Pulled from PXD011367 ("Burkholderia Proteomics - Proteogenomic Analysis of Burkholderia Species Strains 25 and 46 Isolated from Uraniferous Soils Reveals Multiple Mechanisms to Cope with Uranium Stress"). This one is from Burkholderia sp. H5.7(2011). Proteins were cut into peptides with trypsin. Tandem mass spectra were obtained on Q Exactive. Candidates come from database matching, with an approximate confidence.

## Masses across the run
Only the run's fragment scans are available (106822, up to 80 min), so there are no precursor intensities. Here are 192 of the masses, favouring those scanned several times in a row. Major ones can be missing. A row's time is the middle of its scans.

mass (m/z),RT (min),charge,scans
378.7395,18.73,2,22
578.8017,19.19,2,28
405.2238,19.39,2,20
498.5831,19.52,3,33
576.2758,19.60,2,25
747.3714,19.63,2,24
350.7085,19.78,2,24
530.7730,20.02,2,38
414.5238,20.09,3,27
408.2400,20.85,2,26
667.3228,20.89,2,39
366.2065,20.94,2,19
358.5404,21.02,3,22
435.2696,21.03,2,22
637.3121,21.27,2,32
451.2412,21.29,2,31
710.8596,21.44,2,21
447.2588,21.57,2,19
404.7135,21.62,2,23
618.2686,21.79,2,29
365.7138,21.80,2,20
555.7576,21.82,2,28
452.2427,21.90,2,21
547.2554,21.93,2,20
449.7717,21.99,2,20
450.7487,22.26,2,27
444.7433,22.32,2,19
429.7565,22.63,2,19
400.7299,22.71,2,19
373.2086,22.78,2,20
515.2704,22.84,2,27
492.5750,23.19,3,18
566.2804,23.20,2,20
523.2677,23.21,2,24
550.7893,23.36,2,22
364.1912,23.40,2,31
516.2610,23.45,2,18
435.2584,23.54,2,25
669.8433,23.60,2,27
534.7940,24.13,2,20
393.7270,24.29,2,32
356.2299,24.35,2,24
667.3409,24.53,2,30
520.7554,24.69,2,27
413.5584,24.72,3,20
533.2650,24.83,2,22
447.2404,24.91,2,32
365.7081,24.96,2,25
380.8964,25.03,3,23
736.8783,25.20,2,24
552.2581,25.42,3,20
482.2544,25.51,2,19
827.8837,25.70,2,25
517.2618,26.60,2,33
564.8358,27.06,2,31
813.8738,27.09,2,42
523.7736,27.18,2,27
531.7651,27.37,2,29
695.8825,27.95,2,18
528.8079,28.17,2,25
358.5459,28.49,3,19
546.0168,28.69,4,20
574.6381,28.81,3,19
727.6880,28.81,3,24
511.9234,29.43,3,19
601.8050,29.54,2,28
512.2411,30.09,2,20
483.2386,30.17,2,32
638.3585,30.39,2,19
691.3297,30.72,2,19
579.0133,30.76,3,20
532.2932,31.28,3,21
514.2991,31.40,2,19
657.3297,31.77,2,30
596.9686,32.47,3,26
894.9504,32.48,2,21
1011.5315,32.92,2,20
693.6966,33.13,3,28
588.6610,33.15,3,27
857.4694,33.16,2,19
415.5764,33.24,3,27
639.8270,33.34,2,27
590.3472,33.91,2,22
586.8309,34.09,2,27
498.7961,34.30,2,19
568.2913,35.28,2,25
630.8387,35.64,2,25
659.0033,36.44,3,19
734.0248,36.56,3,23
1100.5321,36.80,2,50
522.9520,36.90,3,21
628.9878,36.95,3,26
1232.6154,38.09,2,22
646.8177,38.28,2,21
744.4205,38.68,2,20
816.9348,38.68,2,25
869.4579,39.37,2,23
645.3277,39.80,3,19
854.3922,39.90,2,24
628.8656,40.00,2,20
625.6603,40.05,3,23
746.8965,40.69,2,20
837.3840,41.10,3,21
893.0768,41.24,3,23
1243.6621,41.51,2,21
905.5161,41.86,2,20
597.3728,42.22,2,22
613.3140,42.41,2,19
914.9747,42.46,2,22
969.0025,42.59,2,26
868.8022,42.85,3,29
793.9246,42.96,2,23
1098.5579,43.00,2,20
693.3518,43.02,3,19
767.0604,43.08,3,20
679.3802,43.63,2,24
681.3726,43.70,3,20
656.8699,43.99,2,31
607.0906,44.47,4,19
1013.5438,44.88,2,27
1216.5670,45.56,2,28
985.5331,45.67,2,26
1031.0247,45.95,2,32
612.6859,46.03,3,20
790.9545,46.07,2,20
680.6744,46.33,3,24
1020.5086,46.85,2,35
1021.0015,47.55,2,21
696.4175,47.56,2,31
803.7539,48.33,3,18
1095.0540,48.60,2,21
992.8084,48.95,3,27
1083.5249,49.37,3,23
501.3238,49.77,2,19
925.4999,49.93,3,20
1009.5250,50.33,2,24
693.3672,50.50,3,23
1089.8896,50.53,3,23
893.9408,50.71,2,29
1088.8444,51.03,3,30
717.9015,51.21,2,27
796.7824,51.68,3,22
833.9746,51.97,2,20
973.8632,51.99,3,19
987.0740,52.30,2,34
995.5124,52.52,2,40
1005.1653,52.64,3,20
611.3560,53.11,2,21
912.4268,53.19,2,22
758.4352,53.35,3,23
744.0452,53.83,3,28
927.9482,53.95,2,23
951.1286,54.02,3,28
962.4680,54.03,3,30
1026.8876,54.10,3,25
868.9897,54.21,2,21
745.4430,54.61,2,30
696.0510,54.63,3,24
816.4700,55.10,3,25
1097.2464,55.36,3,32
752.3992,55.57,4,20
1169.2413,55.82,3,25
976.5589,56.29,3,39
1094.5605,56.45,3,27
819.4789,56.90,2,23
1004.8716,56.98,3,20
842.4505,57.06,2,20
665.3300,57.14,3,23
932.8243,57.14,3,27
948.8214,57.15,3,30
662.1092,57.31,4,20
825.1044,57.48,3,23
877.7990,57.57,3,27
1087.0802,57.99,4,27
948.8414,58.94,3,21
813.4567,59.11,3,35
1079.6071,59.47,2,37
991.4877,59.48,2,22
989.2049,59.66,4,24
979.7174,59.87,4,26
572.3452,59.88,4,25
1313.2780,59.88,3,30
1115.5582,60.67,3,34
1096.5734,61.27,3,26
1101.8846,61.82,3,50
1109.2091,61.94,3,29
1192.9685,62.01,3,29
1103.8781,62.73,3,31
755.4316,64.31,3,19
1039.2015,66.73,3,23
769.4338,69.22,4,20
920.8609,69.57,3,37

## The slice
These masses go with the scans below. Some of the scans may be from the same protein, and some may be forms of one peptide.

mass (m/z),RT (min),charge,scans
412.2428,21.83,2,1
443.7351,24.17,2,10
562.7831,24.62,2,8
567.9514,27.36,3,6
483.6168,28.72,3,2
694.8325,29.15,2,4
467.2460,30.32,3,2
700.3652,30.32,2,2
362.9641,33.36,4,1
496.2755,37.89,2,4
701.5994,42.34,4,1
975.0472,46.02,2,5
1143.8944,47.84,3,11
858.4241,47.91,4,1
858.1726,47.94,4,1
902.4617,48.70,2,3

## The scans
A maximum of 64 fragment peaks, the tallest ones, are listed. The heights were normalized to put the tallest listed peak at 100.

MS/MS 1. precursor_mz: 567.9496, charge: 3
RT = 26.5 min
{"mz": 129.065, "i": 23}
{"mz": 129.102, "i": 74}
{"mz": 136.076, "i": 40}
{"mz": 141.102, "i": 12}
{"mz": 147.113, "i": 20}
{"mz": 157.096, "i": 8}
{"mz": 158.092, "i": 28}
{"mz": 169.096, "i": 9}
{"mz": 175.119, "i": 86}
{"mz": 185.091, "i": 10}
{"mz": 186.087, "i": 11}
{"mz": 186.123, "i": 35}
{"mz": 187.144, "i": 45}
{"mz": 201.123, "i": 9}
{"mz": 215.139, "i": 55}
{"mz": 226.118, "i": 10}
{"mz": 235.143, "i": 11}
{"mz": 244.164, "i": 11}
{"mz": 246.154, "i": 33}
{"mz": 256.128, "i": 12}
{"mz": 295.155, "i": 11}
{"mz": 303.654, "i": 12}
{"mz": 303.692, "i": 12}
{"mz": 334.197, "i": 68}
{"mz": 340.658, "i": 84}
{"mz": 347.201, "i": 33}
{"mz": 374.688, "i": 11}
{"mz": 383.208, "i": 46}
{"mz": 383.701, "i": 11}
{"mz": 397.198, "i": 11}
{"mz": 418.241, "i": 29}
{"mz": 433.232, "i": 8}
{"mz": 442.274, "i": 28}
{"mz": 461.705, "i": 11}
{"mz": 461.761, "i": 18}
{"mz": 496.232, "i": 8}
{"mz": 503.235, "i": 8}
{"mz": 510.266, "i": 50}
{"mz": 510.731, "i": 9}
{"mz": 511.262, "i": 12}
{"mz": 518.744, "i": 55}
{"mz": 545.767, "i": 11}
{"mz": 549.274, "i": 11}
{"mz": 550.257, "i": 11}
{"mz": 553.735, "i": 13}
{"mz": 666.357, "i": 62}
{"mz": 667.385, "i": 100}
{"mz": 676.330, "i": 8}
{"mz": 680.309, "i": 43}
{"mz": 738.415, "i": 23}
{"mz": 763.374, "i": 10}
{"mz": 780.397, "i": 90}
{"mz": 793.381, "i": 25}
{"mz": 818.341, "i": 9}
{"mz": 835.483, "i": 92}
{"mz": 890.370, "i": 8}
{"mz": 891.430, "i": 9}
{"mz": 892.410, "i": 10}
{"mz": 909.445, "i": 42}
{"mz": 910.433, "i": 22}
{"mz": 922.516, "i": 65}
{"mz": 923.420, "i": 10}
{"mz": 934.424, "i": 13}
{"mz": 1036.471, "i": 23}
Annotation: 175.119 = y1 | 246.154 = y2 | 347.201 = y3 | 510.266 = y4 | 666.357 = y6 | 780.397 = y7 | 909.445 = y8 | 129.065 = b2 | 186.087 = b3 | 680.309 = b7 | 340.658 = b7++ | 793.381 = b8 | 397.198 = b8++ | 1036.471 = b10 | 518.744 = b10++ | 549.274 = y5-H2O | 550.257 = y5-NH3 | 763.374 = y7-NH3 | 891.430 = y8-H2O | 892.410 = y8-NH3 | 433.232 = b5-H2O | 158.092 = a3 | 129.102 = int. VG-CO | 157.096 = int. VG | 186.123 = int. GK | 136.076 = imm. Y
First choice: AGGKHNDLENVGYTAR
Confidence: firm
Other possibilities: -
From: Alanine--tRNA ligase (alaS, A0A102KBI7, Burkholderia ubonensis)

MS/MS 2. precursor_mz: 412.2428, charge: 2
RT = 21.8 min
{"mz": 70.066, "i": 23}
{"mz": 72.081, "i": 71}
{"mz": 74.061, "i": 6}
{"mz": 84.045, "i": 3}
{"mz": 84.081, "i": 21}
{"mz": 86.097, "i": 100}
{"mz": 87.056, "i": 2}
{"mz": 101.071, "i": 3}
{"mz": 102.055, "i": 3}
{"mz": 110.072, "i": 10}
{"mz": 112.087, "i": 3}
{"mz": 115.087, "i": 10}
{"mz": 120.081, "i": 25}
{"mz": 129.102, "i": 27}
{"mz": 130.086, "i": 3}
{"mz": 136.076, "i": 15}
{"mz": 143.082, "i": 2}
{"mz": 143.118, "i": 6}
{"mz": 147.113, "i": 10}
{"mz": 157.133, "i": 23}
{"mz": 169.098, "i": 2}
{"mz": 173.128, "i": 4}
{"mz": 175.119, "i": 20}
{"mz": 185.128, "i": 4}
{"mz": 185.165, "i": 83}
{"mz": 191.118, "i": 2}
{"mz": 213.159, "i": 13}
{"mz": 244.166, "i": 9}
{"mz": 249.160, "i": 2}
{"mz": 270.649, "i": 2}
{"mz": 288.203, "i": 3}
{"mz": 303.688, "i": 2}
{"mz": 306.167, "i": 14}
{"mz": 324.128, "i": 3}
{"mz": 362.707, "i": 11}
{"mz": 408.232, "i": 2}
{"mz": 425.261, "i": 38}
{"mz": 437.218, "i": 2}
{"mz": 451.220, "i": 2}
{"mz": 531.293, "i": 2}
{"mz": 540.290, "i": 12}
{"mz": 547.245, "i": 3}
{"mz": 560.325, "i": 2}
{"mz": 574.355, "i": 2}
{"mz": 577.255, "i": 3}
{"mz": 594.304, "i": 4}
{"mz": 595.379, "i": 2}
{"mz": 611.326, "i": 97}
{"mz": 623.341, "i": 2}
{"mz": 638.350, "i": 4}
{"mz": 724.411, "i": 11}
Annotation: 175.119 = y1 | 288.203 = y2 | 425.261 = y3 | 540.290 = y4 | 270.649 = y4++ | 611.326 = y5 | 306.167 = y5++ | 724.411 = y6 | 362.707 = y6++ | 213.159 = b2 | 408.232 = y3-NH3 | 594.304 = y5-NH3 | 185.165 = a2 | 157.133 = int. IA-CO | 185.128 = int. IA | 324.128 = int. ADH | 437.218 = int. IADH | 72.081 = imm. V | 86.097 = imm. L/I | 110.072 = imm. H | 112.087 = imm. R-NH3
First choice: VIADHIR
Confidence: good
Other possibilities: -
From: Alanine--tRNA ligase (alaS, A0A102KBI7, Burkholderia ubonensis)

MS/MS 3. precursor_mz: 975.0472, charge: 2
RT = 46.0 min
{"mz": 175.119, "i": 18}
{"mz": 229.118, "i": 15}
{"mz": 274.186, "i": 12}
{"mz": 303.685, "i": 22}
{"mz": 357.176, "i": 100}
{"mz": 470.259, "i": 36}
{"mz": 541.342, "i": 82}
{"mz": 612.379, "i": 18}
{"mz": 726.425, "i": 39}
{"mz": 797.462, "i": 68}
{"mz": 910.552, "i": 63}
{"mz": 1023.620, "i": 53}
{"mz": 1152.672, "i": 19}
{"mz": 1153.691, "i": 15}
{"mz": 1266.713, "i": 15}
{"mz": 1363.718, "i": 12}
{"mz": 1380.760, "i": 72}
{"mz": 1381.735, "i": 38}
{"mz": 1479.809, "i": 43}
Annotation: 175.119 = y1 | 274.186 = y2 | 541.342 = y5 | 612.379 = y6 | 726.425 = y7 | 797.462 = y8 | 910.552 = y9 | 1023.620 = y10 | 1152.672 = y11 | 1266.713 = y12 | 1380.760 = y13 | 1479.809 = y14 | 229.118 = b2 | 357.176 = b3 | 470.259 = b4 | 1363.718 = y13-NH3
First choice: VEQIVNNEILANAPGIVR
Confidence: firm
Other possibilities: -
From: a variant or close relative of Alanine--tRNA ligase (alaS, A0A102KBI7, Burkholderia ubonensis)

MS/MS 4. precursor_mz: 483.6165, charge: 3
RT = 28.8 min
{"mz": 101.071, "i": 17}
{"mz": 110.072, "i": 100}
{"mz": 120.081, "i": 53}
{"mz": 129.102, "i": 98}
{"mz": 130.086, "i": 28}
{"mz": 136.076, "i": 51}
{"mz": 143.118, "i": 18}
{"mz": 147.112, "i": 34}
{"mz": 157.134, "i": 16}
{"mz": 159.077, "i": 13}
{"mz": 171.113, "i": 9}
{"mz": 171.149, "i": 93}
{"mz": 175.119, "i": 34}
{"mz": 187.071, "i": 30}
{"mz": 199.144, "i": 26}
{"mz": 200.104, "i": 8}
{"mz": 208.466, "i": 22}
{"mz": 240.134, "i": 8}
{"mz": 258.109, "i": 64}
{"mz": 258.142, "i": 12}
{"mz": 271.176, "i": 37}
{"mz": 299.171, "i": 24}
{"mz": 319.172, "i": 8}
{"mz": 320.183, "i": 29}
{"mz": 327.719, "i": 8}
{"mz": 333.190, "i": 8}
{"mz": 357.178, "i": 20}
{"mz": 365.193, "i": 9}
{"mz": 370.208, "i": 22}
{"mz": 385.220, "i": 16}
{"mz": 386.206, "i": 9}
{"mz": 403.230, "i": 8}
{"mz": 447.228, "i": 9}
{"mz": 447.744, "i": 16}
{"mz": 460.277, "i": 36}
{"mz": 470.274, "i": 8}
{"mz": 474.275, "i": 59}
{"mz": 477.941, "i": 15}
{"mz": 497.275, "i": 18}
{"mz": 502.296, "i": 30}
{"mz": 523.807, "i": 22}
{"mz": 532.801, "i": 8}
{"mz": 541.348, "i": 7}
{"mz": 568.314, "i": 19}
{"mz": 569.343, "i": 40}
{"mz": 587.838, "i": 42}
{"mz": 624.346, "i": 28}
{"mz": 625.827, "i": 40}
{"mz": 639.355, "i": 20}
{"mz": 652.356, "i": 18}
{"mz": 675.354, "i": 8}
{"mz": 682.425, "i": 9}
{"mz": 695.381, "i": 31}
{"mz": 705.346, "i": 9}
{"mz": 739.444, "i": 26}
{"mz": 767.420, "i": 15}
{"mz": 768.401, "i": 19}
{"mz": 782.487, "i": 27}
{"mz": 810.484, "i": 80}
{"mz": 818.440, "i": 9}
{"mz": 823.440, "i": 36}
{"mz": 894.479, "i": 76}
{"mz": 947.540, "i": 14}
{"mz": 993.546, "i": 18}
Annotation: 147.112 = y1 | 403.230 = y3 | 502.296 = y4 | 639.355 = y5 | 320.183 = y5++ | 767.420 = y7 | 370.208 = y10+++ | 470.274 = b4 | 569.343 = b5 | 682.425 = b6 | 739.444 = b7 | 810.484 = b8 | 947.540 = b9 | 474.275 = b9++ | 523.807 = b10++ | 587.838 = b11++ | 129.102 = y1-H2O | 130.086 = y1-NH3 | 258.142 = y2-NH3 | 385.220 = y3-H2O | 386.206 = y3-NH3 | 624.346 = y11-NH3++ | 157.134 = a2 | 541.348 = a5 | 782.487 = a8 | 477.941 = parent-NH3+++ | 365.193 = int. HVQ | 101.071 = imm. Q | 110.072 = imm. H
First choice: ALREVLGAHVQQK
Confidence: firm
Other possibilities: -
From: a variant or close relative of Alanine--tRNA ligase (alaS, A0A102KBI7, Burkholderia ubonensis)

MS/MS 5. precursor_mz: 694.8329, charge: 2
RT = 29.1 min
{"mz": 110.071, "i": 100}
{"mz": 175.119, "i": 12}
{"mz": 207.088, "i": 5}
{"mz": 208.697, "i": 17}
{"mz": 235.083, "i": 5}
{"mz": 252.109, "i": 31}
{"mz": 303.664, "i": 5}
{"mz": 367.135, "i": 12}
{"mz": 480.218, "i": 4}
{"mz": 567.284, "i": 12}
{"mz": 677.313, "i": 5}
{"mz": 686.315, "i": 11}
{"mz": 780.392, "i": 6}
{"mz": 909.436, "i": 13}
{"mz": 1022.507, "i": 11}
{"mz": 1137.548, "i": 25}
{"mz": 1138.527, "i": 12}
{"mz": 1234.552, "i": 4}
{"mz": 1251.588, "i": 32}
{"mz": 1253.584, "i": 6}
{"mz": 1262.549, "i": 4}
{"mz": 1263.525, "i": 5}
Relative to scan 1, this peptide measures about 313.18 Da lighter. Shared peaks include that scan's y1, y7 and y8. Moved by the same mass: that scan's b7 to 367.135 (b3 here).
Annotation: 175.119 = y1 | 567.284 = y5 | 780.392 = y7 | 909.436 = y8 | 1022.507 = y9 | 1137.548 = y10 | 1251.588 = y11 | 252.109 = b2 | 367.135 = b3 | 480.218 = b4 | 1234.552 = y11-NH3 | 235.083 = b2-NH3 | 686.315 = parent-NH3++ | 110.071 = imm. H
First choice: HNDLENVGYTAR
Confidence: firm
Other possibilities: -
From: Alanine--tRNA ligase (alaS, A0A102KBI7, Burkholderia ubonensis)

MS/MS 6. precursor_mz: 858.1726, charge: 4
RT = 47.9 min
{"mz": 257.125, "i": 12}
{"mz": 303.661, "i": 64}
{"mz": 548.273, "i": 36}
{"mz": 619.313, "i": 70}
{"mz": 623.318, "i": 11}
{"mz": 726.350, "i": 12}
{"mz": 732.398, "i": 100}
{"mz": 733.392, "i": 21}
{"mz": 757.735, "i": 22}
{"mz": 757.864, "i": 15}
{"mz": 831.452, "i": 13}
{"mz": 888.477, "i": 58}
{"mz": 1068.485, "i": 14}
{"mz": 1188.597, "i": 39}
Annotation: 548.273 = y5 | 619.313 = y6 | 732.398 = y7 | 831.452 = y8 | 888.477 = y9 | 1188.597 = y12 | 257.125 = b3 | 623.318 = b7-H2O
First choice: AGQDAVVVLDHTPFYAESGGQVGDQGVLANASTR
Confidence: tentative
Other possibilities: -
From: a variant or close relative of Alanine--tRNA ligase (alaS, A0A102KBI7, Burkholderia ubonensis), if the peptide is right

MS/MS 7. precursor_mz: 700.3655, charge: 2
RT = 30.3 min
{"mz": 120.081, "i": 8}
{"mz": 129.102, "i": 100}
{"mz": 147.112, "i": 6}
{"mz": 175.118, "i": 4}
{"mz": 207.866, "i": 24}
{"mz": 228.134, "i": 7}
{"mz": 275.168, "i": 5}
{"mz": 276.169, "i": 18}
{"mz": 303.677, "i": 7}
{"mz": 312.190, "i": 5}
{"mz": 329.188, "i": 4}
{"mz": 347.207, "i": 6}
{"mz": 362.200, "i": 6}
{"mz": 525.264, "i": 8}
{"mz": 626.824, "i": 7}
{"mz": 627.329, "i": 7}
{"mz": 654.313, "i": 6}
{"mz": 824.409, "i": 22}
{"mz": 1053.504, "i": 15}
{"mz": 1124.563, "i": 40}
Annotation: 147.112 = y1 | 275.168 = y3 | 362.200 = y4 | 525.264 = y5 | 654.313 = y6 | 824.409 = y8 | 1053.504 = y10 | 1124.563 = y11 | 626.824 = y12++ | 276.169 = b2 | 347.207 = b3 | 129.102 = y1-H2O | 120.081 = imm. F | 627.329 = y12++ 13C
First choice: FKATQGLEYSGAK
Confidence: firm
Other possibilities: -
From: a variant or close relative of Alanine--tRNA ligase (alaS, A0A102KBI7, Burkholderia ubonensis)

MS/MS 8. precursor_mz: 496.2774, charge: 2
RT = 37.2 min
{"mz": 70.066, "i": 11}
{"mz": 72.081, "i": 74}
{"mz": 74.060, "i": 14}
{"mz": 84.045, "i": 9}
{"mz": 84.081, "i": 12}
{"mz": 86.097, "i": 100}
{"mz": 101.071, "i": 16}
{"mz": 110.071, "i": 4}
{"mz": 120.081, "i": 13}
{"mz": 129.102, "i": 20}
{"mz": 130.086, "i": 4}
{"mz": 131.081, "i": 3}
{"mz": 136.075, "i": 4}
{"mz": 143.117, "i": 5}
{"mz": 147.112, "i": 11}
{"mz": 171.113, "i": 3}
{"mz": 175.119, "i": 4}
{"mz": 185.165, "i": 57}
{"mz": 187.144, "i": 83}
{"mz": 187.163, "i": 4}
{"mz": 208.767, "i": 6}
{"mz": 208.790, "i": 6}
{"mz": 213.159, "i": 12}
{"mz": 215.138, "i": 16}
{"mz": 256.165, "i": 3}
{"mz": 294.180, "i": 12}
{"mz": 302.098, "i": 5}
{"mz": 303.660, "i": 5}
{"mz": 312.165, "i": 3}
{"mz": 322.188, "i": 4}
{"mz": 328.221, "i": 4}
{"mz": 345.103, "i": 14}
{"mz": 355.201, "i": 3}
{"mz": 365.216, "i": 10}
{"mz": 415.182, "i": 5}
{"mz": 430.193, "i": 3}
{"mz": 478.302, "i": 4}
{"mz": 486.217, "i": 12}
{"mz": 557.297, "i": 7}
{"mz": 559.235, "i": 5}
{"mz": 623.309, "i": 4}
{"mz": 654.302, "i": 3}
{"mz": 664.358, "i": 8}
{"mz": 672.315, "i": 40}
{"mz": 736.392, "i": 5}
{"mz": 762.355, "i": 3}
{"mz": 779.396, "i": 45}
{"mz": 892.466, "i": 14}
Annotation: 147.112 = y1 | 294.180 = y2 | 365.216 = y3 | 478.302 = y4 | 664.358 = y6 | 779.396 = y7 | 892.466 = y8 | 213.159 = b2 | 129.102 = y1-H2O | 130.086 = y1-NH3 | 762.355 = y7-NH3 | 185.165 = a2 | 302.098 = int. DGE | 415.182 = int. LDGE | 72.081 = imm. V | 84.045 = imm. E-H2O | 84.081 = imm. K-NH3 | 86.097 = imm. L/I | 120.081 = imm. F
First choice: VLDGELAFK
Confidence: firm
Other possibilities: -
From: Alanine--tRNA ligase (alaS, A0A102KBI7, Burkholderia ubonensis)

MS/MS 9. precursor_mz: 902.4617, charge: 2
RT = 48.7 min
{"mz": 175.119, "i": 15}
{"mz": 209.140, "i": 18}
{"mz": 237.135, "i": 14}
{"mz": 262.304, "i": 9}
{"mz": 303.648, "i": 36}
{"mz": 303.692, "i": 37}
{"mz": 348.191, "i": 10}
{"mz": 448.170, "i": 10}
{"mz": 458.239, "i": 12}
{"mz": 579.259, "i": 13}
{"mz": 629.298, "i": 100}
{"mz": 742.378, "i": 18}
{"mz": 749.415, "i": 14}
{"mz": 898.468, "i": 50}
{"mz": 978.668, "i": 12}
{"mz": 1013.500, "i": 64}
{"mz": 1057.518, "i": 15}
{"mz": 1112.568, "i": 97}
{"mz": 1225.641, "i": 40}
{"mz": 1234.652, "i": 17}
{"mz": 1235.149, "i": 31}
Annotation: 175.119 = y1 | 629.298 = y6 | 742.378 = y7 | 898.468 = y9 | 1013.500 = y10 | 1112.568 = y11 | 1225.641 = y12 | 579.259 = b5 | 448.170 = b4-H2O | 348.191 = int. SFL
First choice: AC[Carbamidomethyl]SFLIVDGVIPGNEGR
Confidence: good
Other possibilities: -
From: Alanine--tRNA ligase (alaS, A0A102KBI7, Burkholderia ubonensis)

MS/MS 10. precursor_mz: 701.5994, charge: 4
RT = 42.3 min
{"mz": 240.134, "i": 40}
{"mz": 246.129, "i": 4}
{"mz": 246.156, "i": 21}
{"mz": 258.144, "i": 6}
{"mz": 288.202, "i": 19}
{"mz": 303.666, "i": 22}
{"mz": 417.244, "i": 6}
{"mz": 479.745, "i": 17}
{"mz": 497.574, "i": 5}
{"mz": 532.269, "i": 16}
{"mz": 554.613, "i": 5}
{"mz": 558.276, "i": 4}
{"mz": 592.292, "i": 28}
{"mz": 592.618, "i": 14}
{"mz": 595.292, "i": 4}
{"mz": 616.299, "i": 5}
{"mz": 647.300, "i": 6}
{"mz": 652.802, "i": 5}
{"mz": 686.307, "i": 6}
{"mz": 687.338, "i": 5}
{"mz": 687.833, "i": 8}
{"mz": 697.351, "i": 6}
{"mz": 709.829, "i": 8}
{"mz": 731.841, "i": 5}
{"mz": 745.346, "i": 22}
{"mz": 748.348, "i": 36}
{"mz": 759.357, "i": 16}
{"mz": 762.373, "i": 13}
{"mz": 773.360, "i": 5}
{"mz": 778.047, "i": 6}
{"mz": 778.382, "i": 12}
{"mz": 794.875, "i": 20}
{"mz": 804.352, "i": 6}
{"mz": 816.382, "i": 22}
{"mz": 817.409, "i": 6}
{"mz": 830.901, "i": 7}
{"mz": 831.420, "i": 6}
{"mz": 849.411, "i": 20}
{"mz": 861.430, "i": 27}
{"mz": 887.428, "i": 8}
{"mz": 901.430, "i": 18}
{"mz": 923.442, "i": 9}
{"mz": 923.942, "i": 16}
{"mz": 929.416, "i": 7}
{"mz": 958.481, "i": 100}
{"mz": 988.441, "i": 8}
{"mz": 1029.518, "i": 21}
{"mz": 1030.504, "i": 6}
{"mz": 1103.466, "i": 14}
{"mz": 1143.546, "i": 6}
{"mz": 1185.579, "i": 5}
Annotation: 288.202 = y2 | 417.244 = y3 | 532.269 = y4 | 647.300 = y5 | 748.348 = y6 | 861.430 = y7 | 958.481 = y8 | 479.745 = y8++ | 1029.518 = y9 | 1143.546 = y10 | 778.047 = y20+++ | 816.382 = y21+++ | 849.411 = y22+++ | 687.338 = y24++++ | 258.144 = b3 | 762.373 = b14++ | 830.901 = b15++ | 592.292 = b16+++ | 923.442 = b17++ | 240.134 = b3-H2O | 778.382 = y20+++ 13C | 923.942 = b17++ 13C
First choice: GSLVDADKTRFDFAHNAPLTDDEIR
Confidence: firm
Other possibilities: -
From: Alanine--tRNA ligase (alaS, A0A102KBI7, Burkholderia ubonensis)

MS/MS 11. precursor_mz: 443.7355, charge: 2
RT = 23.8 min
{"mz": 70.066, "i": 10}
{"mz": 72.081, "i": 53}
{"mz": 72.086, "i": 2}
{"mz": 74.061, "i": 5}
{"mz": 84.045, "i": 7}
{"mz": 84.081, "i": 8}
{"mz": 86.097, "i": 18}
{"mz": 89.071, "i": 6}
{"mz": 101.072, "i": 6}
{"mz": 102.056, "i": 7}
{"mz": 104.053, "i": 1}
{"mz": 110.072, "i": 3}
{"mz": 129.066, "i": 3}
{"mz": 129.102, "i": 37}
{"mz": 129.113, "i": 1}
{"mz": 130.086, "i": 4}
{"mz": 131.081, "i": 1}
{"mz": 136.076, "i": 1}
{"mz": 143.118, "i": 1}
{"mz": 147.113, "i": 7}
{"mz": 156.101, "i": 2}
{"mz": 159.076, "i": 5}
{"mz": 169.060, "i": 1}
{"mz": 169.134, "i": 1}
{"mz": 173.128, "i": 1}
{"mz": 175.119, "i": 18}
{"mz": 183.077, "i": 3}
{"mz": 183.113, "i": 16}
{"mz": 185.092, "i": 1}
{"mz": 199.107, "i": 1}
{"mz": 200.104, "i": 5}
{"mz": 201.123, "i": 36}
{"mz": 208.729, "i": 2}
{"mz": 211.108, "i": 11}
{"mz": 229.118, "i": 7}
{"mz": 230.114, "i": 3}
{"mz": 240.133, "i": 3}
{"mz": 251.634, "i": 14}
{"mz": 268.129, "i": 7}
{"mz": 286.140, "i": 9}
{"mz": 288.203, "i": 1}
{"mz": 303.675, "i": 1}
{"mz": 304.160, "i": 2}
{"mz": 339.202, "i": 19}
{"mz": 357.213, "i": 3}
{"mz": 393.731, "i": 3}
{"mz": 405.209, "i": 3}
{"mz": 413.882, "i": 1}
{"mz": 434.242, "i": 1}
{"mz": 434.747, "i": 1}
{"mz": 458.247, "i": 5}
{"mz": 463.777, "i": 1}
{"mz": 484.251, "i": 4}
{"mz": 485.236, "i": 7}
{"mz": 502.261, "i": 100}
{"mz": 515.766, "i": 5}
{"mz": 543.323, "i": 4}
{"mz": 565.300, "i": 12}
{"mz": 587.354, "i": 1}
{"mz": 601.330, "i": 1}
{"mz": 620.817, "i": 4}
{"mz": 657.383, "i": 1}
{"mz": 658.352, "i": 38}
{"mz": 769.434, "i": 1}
Annotation: 175.119 = y1 | 304.160 = y2 | 405.209 = y3 | 502.261 = y4 | 251.634 = y4++ | 601.330 = y5 | 658.352 = y6 | 229.118 = b2 | 286.140 = b3 | 484.251 = y4-H2O | 485.236 = y4-NH3 | 211.108 = b2-H2O | 268.129 = b3-H2O | 565.300 = b6-H2O | 102.056 = a1 | 201.123 = a2 | 199.107 = int. PT | 70.066 = imm. P | 72.081 = imm. V | 74.061 = imm. T | 84.045 = imm. E-H2O | 129.113 = imm. R
First choice: EVGVPTER
Confidence: firm
Other possibilities: -
From: Alanine--tRNA ligase (alaS, A0A102KBI7, Burkholderia ubonensis)

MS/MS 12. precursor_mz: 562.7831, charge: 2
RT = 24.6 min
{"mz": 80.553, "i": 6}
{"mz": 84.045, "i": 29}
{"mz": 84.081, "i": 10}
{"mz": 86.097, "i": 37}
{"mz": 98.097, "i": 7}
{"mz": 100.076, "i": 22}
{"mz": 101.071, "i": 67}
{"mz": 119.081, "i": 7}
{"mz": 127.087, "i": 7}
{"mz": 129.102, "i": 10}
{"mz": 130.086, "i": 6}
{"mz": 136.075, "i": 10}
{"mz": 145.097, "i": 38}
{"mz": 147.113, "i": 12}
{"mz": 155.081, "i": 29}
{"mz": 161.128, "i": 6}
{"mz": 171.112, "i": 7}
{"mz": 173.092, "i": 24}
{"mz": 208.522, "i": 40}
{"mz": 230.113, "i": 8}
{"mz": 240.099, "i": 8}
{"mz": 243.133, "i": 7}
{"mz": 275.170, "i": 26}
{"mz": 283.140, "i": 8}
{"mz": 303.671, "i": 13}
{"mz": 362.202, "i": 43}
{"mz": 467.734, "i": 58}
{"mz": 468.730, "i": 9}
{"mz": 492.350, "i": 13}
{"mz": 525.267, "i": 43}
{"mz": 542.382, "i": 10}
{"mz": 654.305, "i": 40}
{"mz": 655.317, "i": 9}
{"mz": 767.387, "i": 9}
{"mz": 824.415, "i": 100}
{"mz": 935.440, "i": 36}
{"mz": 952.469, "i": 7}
Against scan 7, this peptide measures about 275.16 Da lighter. Recurring here: scan 7's y1, y3, y4, y5, y6 and y8.
Annotation: 147.113 = y1 | 275.170 = y3 | 362.202 = y4 | 525.267 = y5 | 654.305 = y6 | 767.387 = y7 | 824.415 = y8 | 952.469 = y9 | 173.092 = b2 | 129.102 = y1-H2O | 130.086 = y1-NH3 | 935.440 = y9-NH3 | 467.734 = y9-H2O++ | 155.081 = b2-H2O | 283.140 = b3-H2O | 145.097 = a2 | 171.112 = int. GL | 230.113 = int. TQ | 243.133 = int. LE | 84.045 = imm. E-H2O | 84.081 = imm. K-NH3 | 86.097 = imm. L/I | 101.071 = imm. Q | 136.075 = imm. Y
First choice: ATQGLEYSGAK
Confidence: firm
Other possibilities: -
From: a variant or close relative of Alanine--tRNA ligase (alaS, A0A102KBI7, Burkholderia ubonensis)

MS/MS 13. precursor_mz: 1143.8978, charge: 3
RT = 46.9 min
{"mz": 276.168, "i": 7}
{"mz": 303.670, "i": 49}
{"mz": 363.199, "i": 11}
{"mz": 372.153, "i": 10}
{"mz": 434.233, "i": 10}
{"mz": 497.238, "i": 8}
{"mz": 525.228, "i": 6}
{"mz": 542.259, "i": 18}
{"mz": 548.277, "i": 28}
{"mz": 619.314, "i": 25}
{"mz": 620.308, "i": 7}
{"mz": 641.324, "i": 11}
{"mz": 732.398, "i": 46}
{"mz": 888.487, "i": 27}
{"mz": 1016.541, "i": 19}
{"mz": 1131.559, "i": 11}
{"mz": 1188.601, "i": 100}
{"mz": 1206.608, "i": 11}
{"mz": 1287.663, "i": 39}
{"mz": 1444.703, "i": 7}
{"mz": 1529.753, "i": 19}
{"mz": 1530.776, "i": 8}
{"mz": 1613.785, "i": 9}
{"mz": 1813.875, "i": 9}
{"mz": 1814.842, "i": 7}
Annotation: 276.168 = y2 | 363.199 = y3 | 434.233 = y4 | 548.277 = y5 | 619.314 = y6 | 732.398 = y7 | 888.487 = y9 | 1016.541 = y10 | 1131.559 = y11 | 1188.601 = y12 | 1287.663 = y13 | 1529.753 = y16 | 1444.703 = y28++ | 372.153 = b4 | 542.259 = b6 | 641.324 = b7 | 1206.608 = b12 | 1613.785 = b15 | 1813.875 = b17 | 525.228 = b6-NH3
First choice: AGQDAVVVLDHTPFYAESGGQVGDQGVLANASTR
Confidence: firm
Other possibilities: -
From: a variant or close relative of Alanine--tRNA ligase (alaS, A0A102KBI7, Burkholderia ubonensis)

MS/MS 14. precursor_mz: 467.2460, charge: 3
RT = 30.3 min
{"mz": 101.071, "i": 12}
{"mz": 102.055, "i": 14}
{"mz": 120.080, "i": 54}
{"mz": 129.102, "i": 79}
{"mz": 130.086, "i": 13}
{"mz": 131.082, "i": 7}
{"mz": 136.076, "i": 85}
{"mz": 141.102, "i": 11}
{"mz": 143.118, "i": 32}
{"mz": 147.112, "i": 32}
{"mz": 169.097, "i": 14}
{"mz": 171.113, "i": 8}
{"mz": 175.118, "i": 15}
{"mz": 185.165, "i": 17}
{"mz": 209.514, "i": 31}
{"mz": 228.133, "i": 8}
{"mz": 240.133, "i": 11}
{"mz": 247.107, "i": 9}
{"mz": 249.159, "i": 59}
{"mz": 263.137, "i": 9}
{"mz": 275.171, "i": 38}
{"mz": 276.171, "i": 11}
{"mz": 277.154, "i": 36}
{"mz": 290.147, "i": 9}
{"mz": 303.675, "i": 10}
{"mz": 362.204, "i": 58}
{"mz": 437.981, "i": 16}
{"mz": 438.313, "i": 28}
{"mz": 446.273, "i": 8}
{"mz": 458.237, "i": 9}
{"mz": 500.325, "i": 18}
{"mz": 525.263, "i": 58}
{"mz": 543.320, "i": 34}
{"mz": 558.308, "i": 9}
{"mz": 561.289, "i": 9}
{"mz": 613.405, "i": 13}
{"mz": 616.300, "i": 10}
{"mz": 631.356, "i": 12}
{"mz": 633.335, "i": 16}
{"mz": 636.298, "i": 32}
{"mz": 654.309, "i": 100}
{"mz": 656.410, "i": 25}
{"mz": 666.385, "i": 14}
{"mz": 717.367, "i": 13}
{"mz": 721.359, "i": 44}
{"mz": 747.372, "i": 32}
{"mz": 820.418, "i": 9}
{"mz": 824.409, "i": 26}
Same neutral mass as scan 7, at another charge and at about the same time. Shared peaks include scan 7's b2, y1, y3, y4, y5, y6 and y8.
Annotation: 147.112 = y1 | 275.171 = y3 | 362.204 = y4 | 525.263 = y5 | 263.137 = y5++ | 654.309 = y6 | 824.409 = y8 | 276.171 = b2 | 633.335 = b6 | 129.102 = y1-H2O | 130.086 = y1-NH3 | 636.298 = y6-H2O | 558.308 = b5-H2O | 143.118 = int. GL-CO | 171.113 = int. GL | 101.071 = imm. Q | 102.055 = imm. E | 120.080 = imm. F | 136.076 = imm. Y
First choice: FKATQGLEYSGAK
Confidence: firm
Other possibilities: -
From: a variant or close relative of Alanine--tRNA ligase (alaS, A0A102KBI7, Burkholderia ubonensis)

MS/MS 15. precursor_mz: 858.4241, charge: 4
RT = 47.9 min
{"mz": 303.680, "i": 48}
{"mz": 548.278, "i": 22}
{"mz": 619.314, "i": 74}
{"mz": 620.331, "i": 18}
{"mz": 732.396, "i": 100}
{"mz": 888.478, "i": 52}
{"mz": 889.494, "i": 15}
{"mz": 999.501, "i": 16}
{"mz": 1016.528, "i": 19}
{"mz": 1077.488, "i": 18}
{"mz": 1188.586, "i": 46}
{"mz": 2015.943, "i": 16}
Annotation: 548.278 = y5 | 619.314 = y6 | 732.396 = y7 | 888.478 = y9 | 1016.528 = y10 | 1188.586 = y12 | 999.501 = y10-NH3
First choice: AGQDAVVVLDHTPFYAESGGQVGDQGVLANASTR via the M+1 peak
Confidence: tentative
Other possibilities: -
From: a variant or close relative of Alanine--tRNA ligase (alaS, A0A102KBI7, Burkholderia ubonensis), if the peptide is right

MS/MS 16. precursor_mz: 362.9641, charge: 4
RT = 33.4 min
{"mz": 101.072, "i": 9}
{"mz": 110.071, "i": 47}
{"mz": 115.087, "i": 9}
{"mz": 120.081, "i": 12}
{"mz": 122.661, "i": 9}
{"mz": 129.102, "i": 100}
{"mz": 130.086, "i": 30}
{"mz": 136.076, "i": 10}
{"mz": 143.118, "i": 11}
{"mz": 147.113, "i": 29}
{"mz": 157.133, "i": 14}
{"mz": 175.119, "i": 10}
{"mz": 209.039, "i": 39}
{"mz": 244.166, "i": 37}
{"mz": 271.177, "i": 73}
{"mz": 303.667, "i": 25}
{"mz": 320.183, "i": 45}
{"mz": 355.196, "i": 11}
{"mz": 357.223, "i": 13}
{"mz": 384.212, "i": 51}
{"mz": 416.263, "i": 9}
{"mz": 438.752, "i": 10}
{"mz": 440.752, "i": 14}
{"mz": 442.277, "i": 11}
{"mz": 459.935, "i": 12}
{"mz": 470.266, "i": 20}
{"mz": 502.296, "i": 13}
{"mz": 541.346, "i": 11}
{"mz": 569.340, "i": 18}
Same neutral mass as scan 4, in a different charge state, but 5 min later. Shared peaks include scan 4's b4, b5, y1, y4 and y5++.
Annotation: 147.113 = y1 | 502.296 = y4 | 320.183 = y5++ | 384.212 = y7++ | 440.752 = y8++ | 459.935 = y12+++ | 470.266 = b4 | 569.340 = b5 | 129.102 = y1-H2O | 130.086 = y1-NH3 | 157.133 = a2 | 442.277 = a4 | 541.346 = a5 | 101.072 = imm. Q | 110.071 = imm. H
First choice: ALREVLGAHVQQK
Confidence: firm
Other possibilities: -
From: a variant or close relative of Alanine--tRNA ligase (alaS, A0A102KBI7, Burkholderia ubonensis)

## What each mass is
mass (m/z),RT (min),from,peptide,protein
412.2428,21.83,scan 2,VIADHIR,alaS
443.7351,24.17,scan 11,EVGVPTER,alaS
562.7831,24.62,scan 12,ATQGLEYSGAK,a variant or close relative of alaS
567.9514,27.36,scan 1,AGGKHNDLENVGYTAR,alaS
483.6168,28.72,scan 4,ALREVLGAHVQQK,a variant or close relative of alaS
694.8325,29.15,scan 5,HNDLENVGYTAR,alaS
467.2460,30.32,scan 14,FKATQGLEYSGAK,a variant or close relative of alaS
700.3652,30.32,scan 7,FKATQGLEYSGAK,a variant or close relative of alaS
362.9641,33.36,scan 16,ALREVLGAHVQQK,a variant or close relative of alaS
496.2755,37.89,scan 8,VLDGELAFK,alaS
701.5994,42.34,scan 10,GSLVDADKTRFDFAHNAPLTDDEIR,alaS
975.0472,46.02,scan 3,VEQIVNNEILANAPGIVR,a variant or close relative of alaS
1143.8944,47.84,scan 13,AGQDAVVVLDHTPFYAESGGQVGDQGVLANASTR,a variant or close relative of alaS
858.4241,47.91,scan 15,AGQDAVVVLDHTPFYAESGGQVGDQGVLANASTR via the M+1 peak (uncertain),"a variant or close relative of alaS, if the peptide is right"
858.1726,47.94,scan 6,AGQDAVVVLDHTPFYAESGGQVGDQGVLANASTR (uncertain),"a variant or close relative of alaS, if the peptide is right"
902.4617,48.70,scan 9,AC[Carbamidomethyl]SFLIVDGVIPGNEGR,alaS

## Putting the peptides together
- Scans 1, 2, 3, 4, 5, 7, 8, 9, 10, 11, 12, 13, 14 and 16: 12 peptides of Alanine--tRNA ligase (alaS, A0A102KBI7, Burkholderia ubonensis) or of its close relatives. Scans 6 and 15 may belong here too.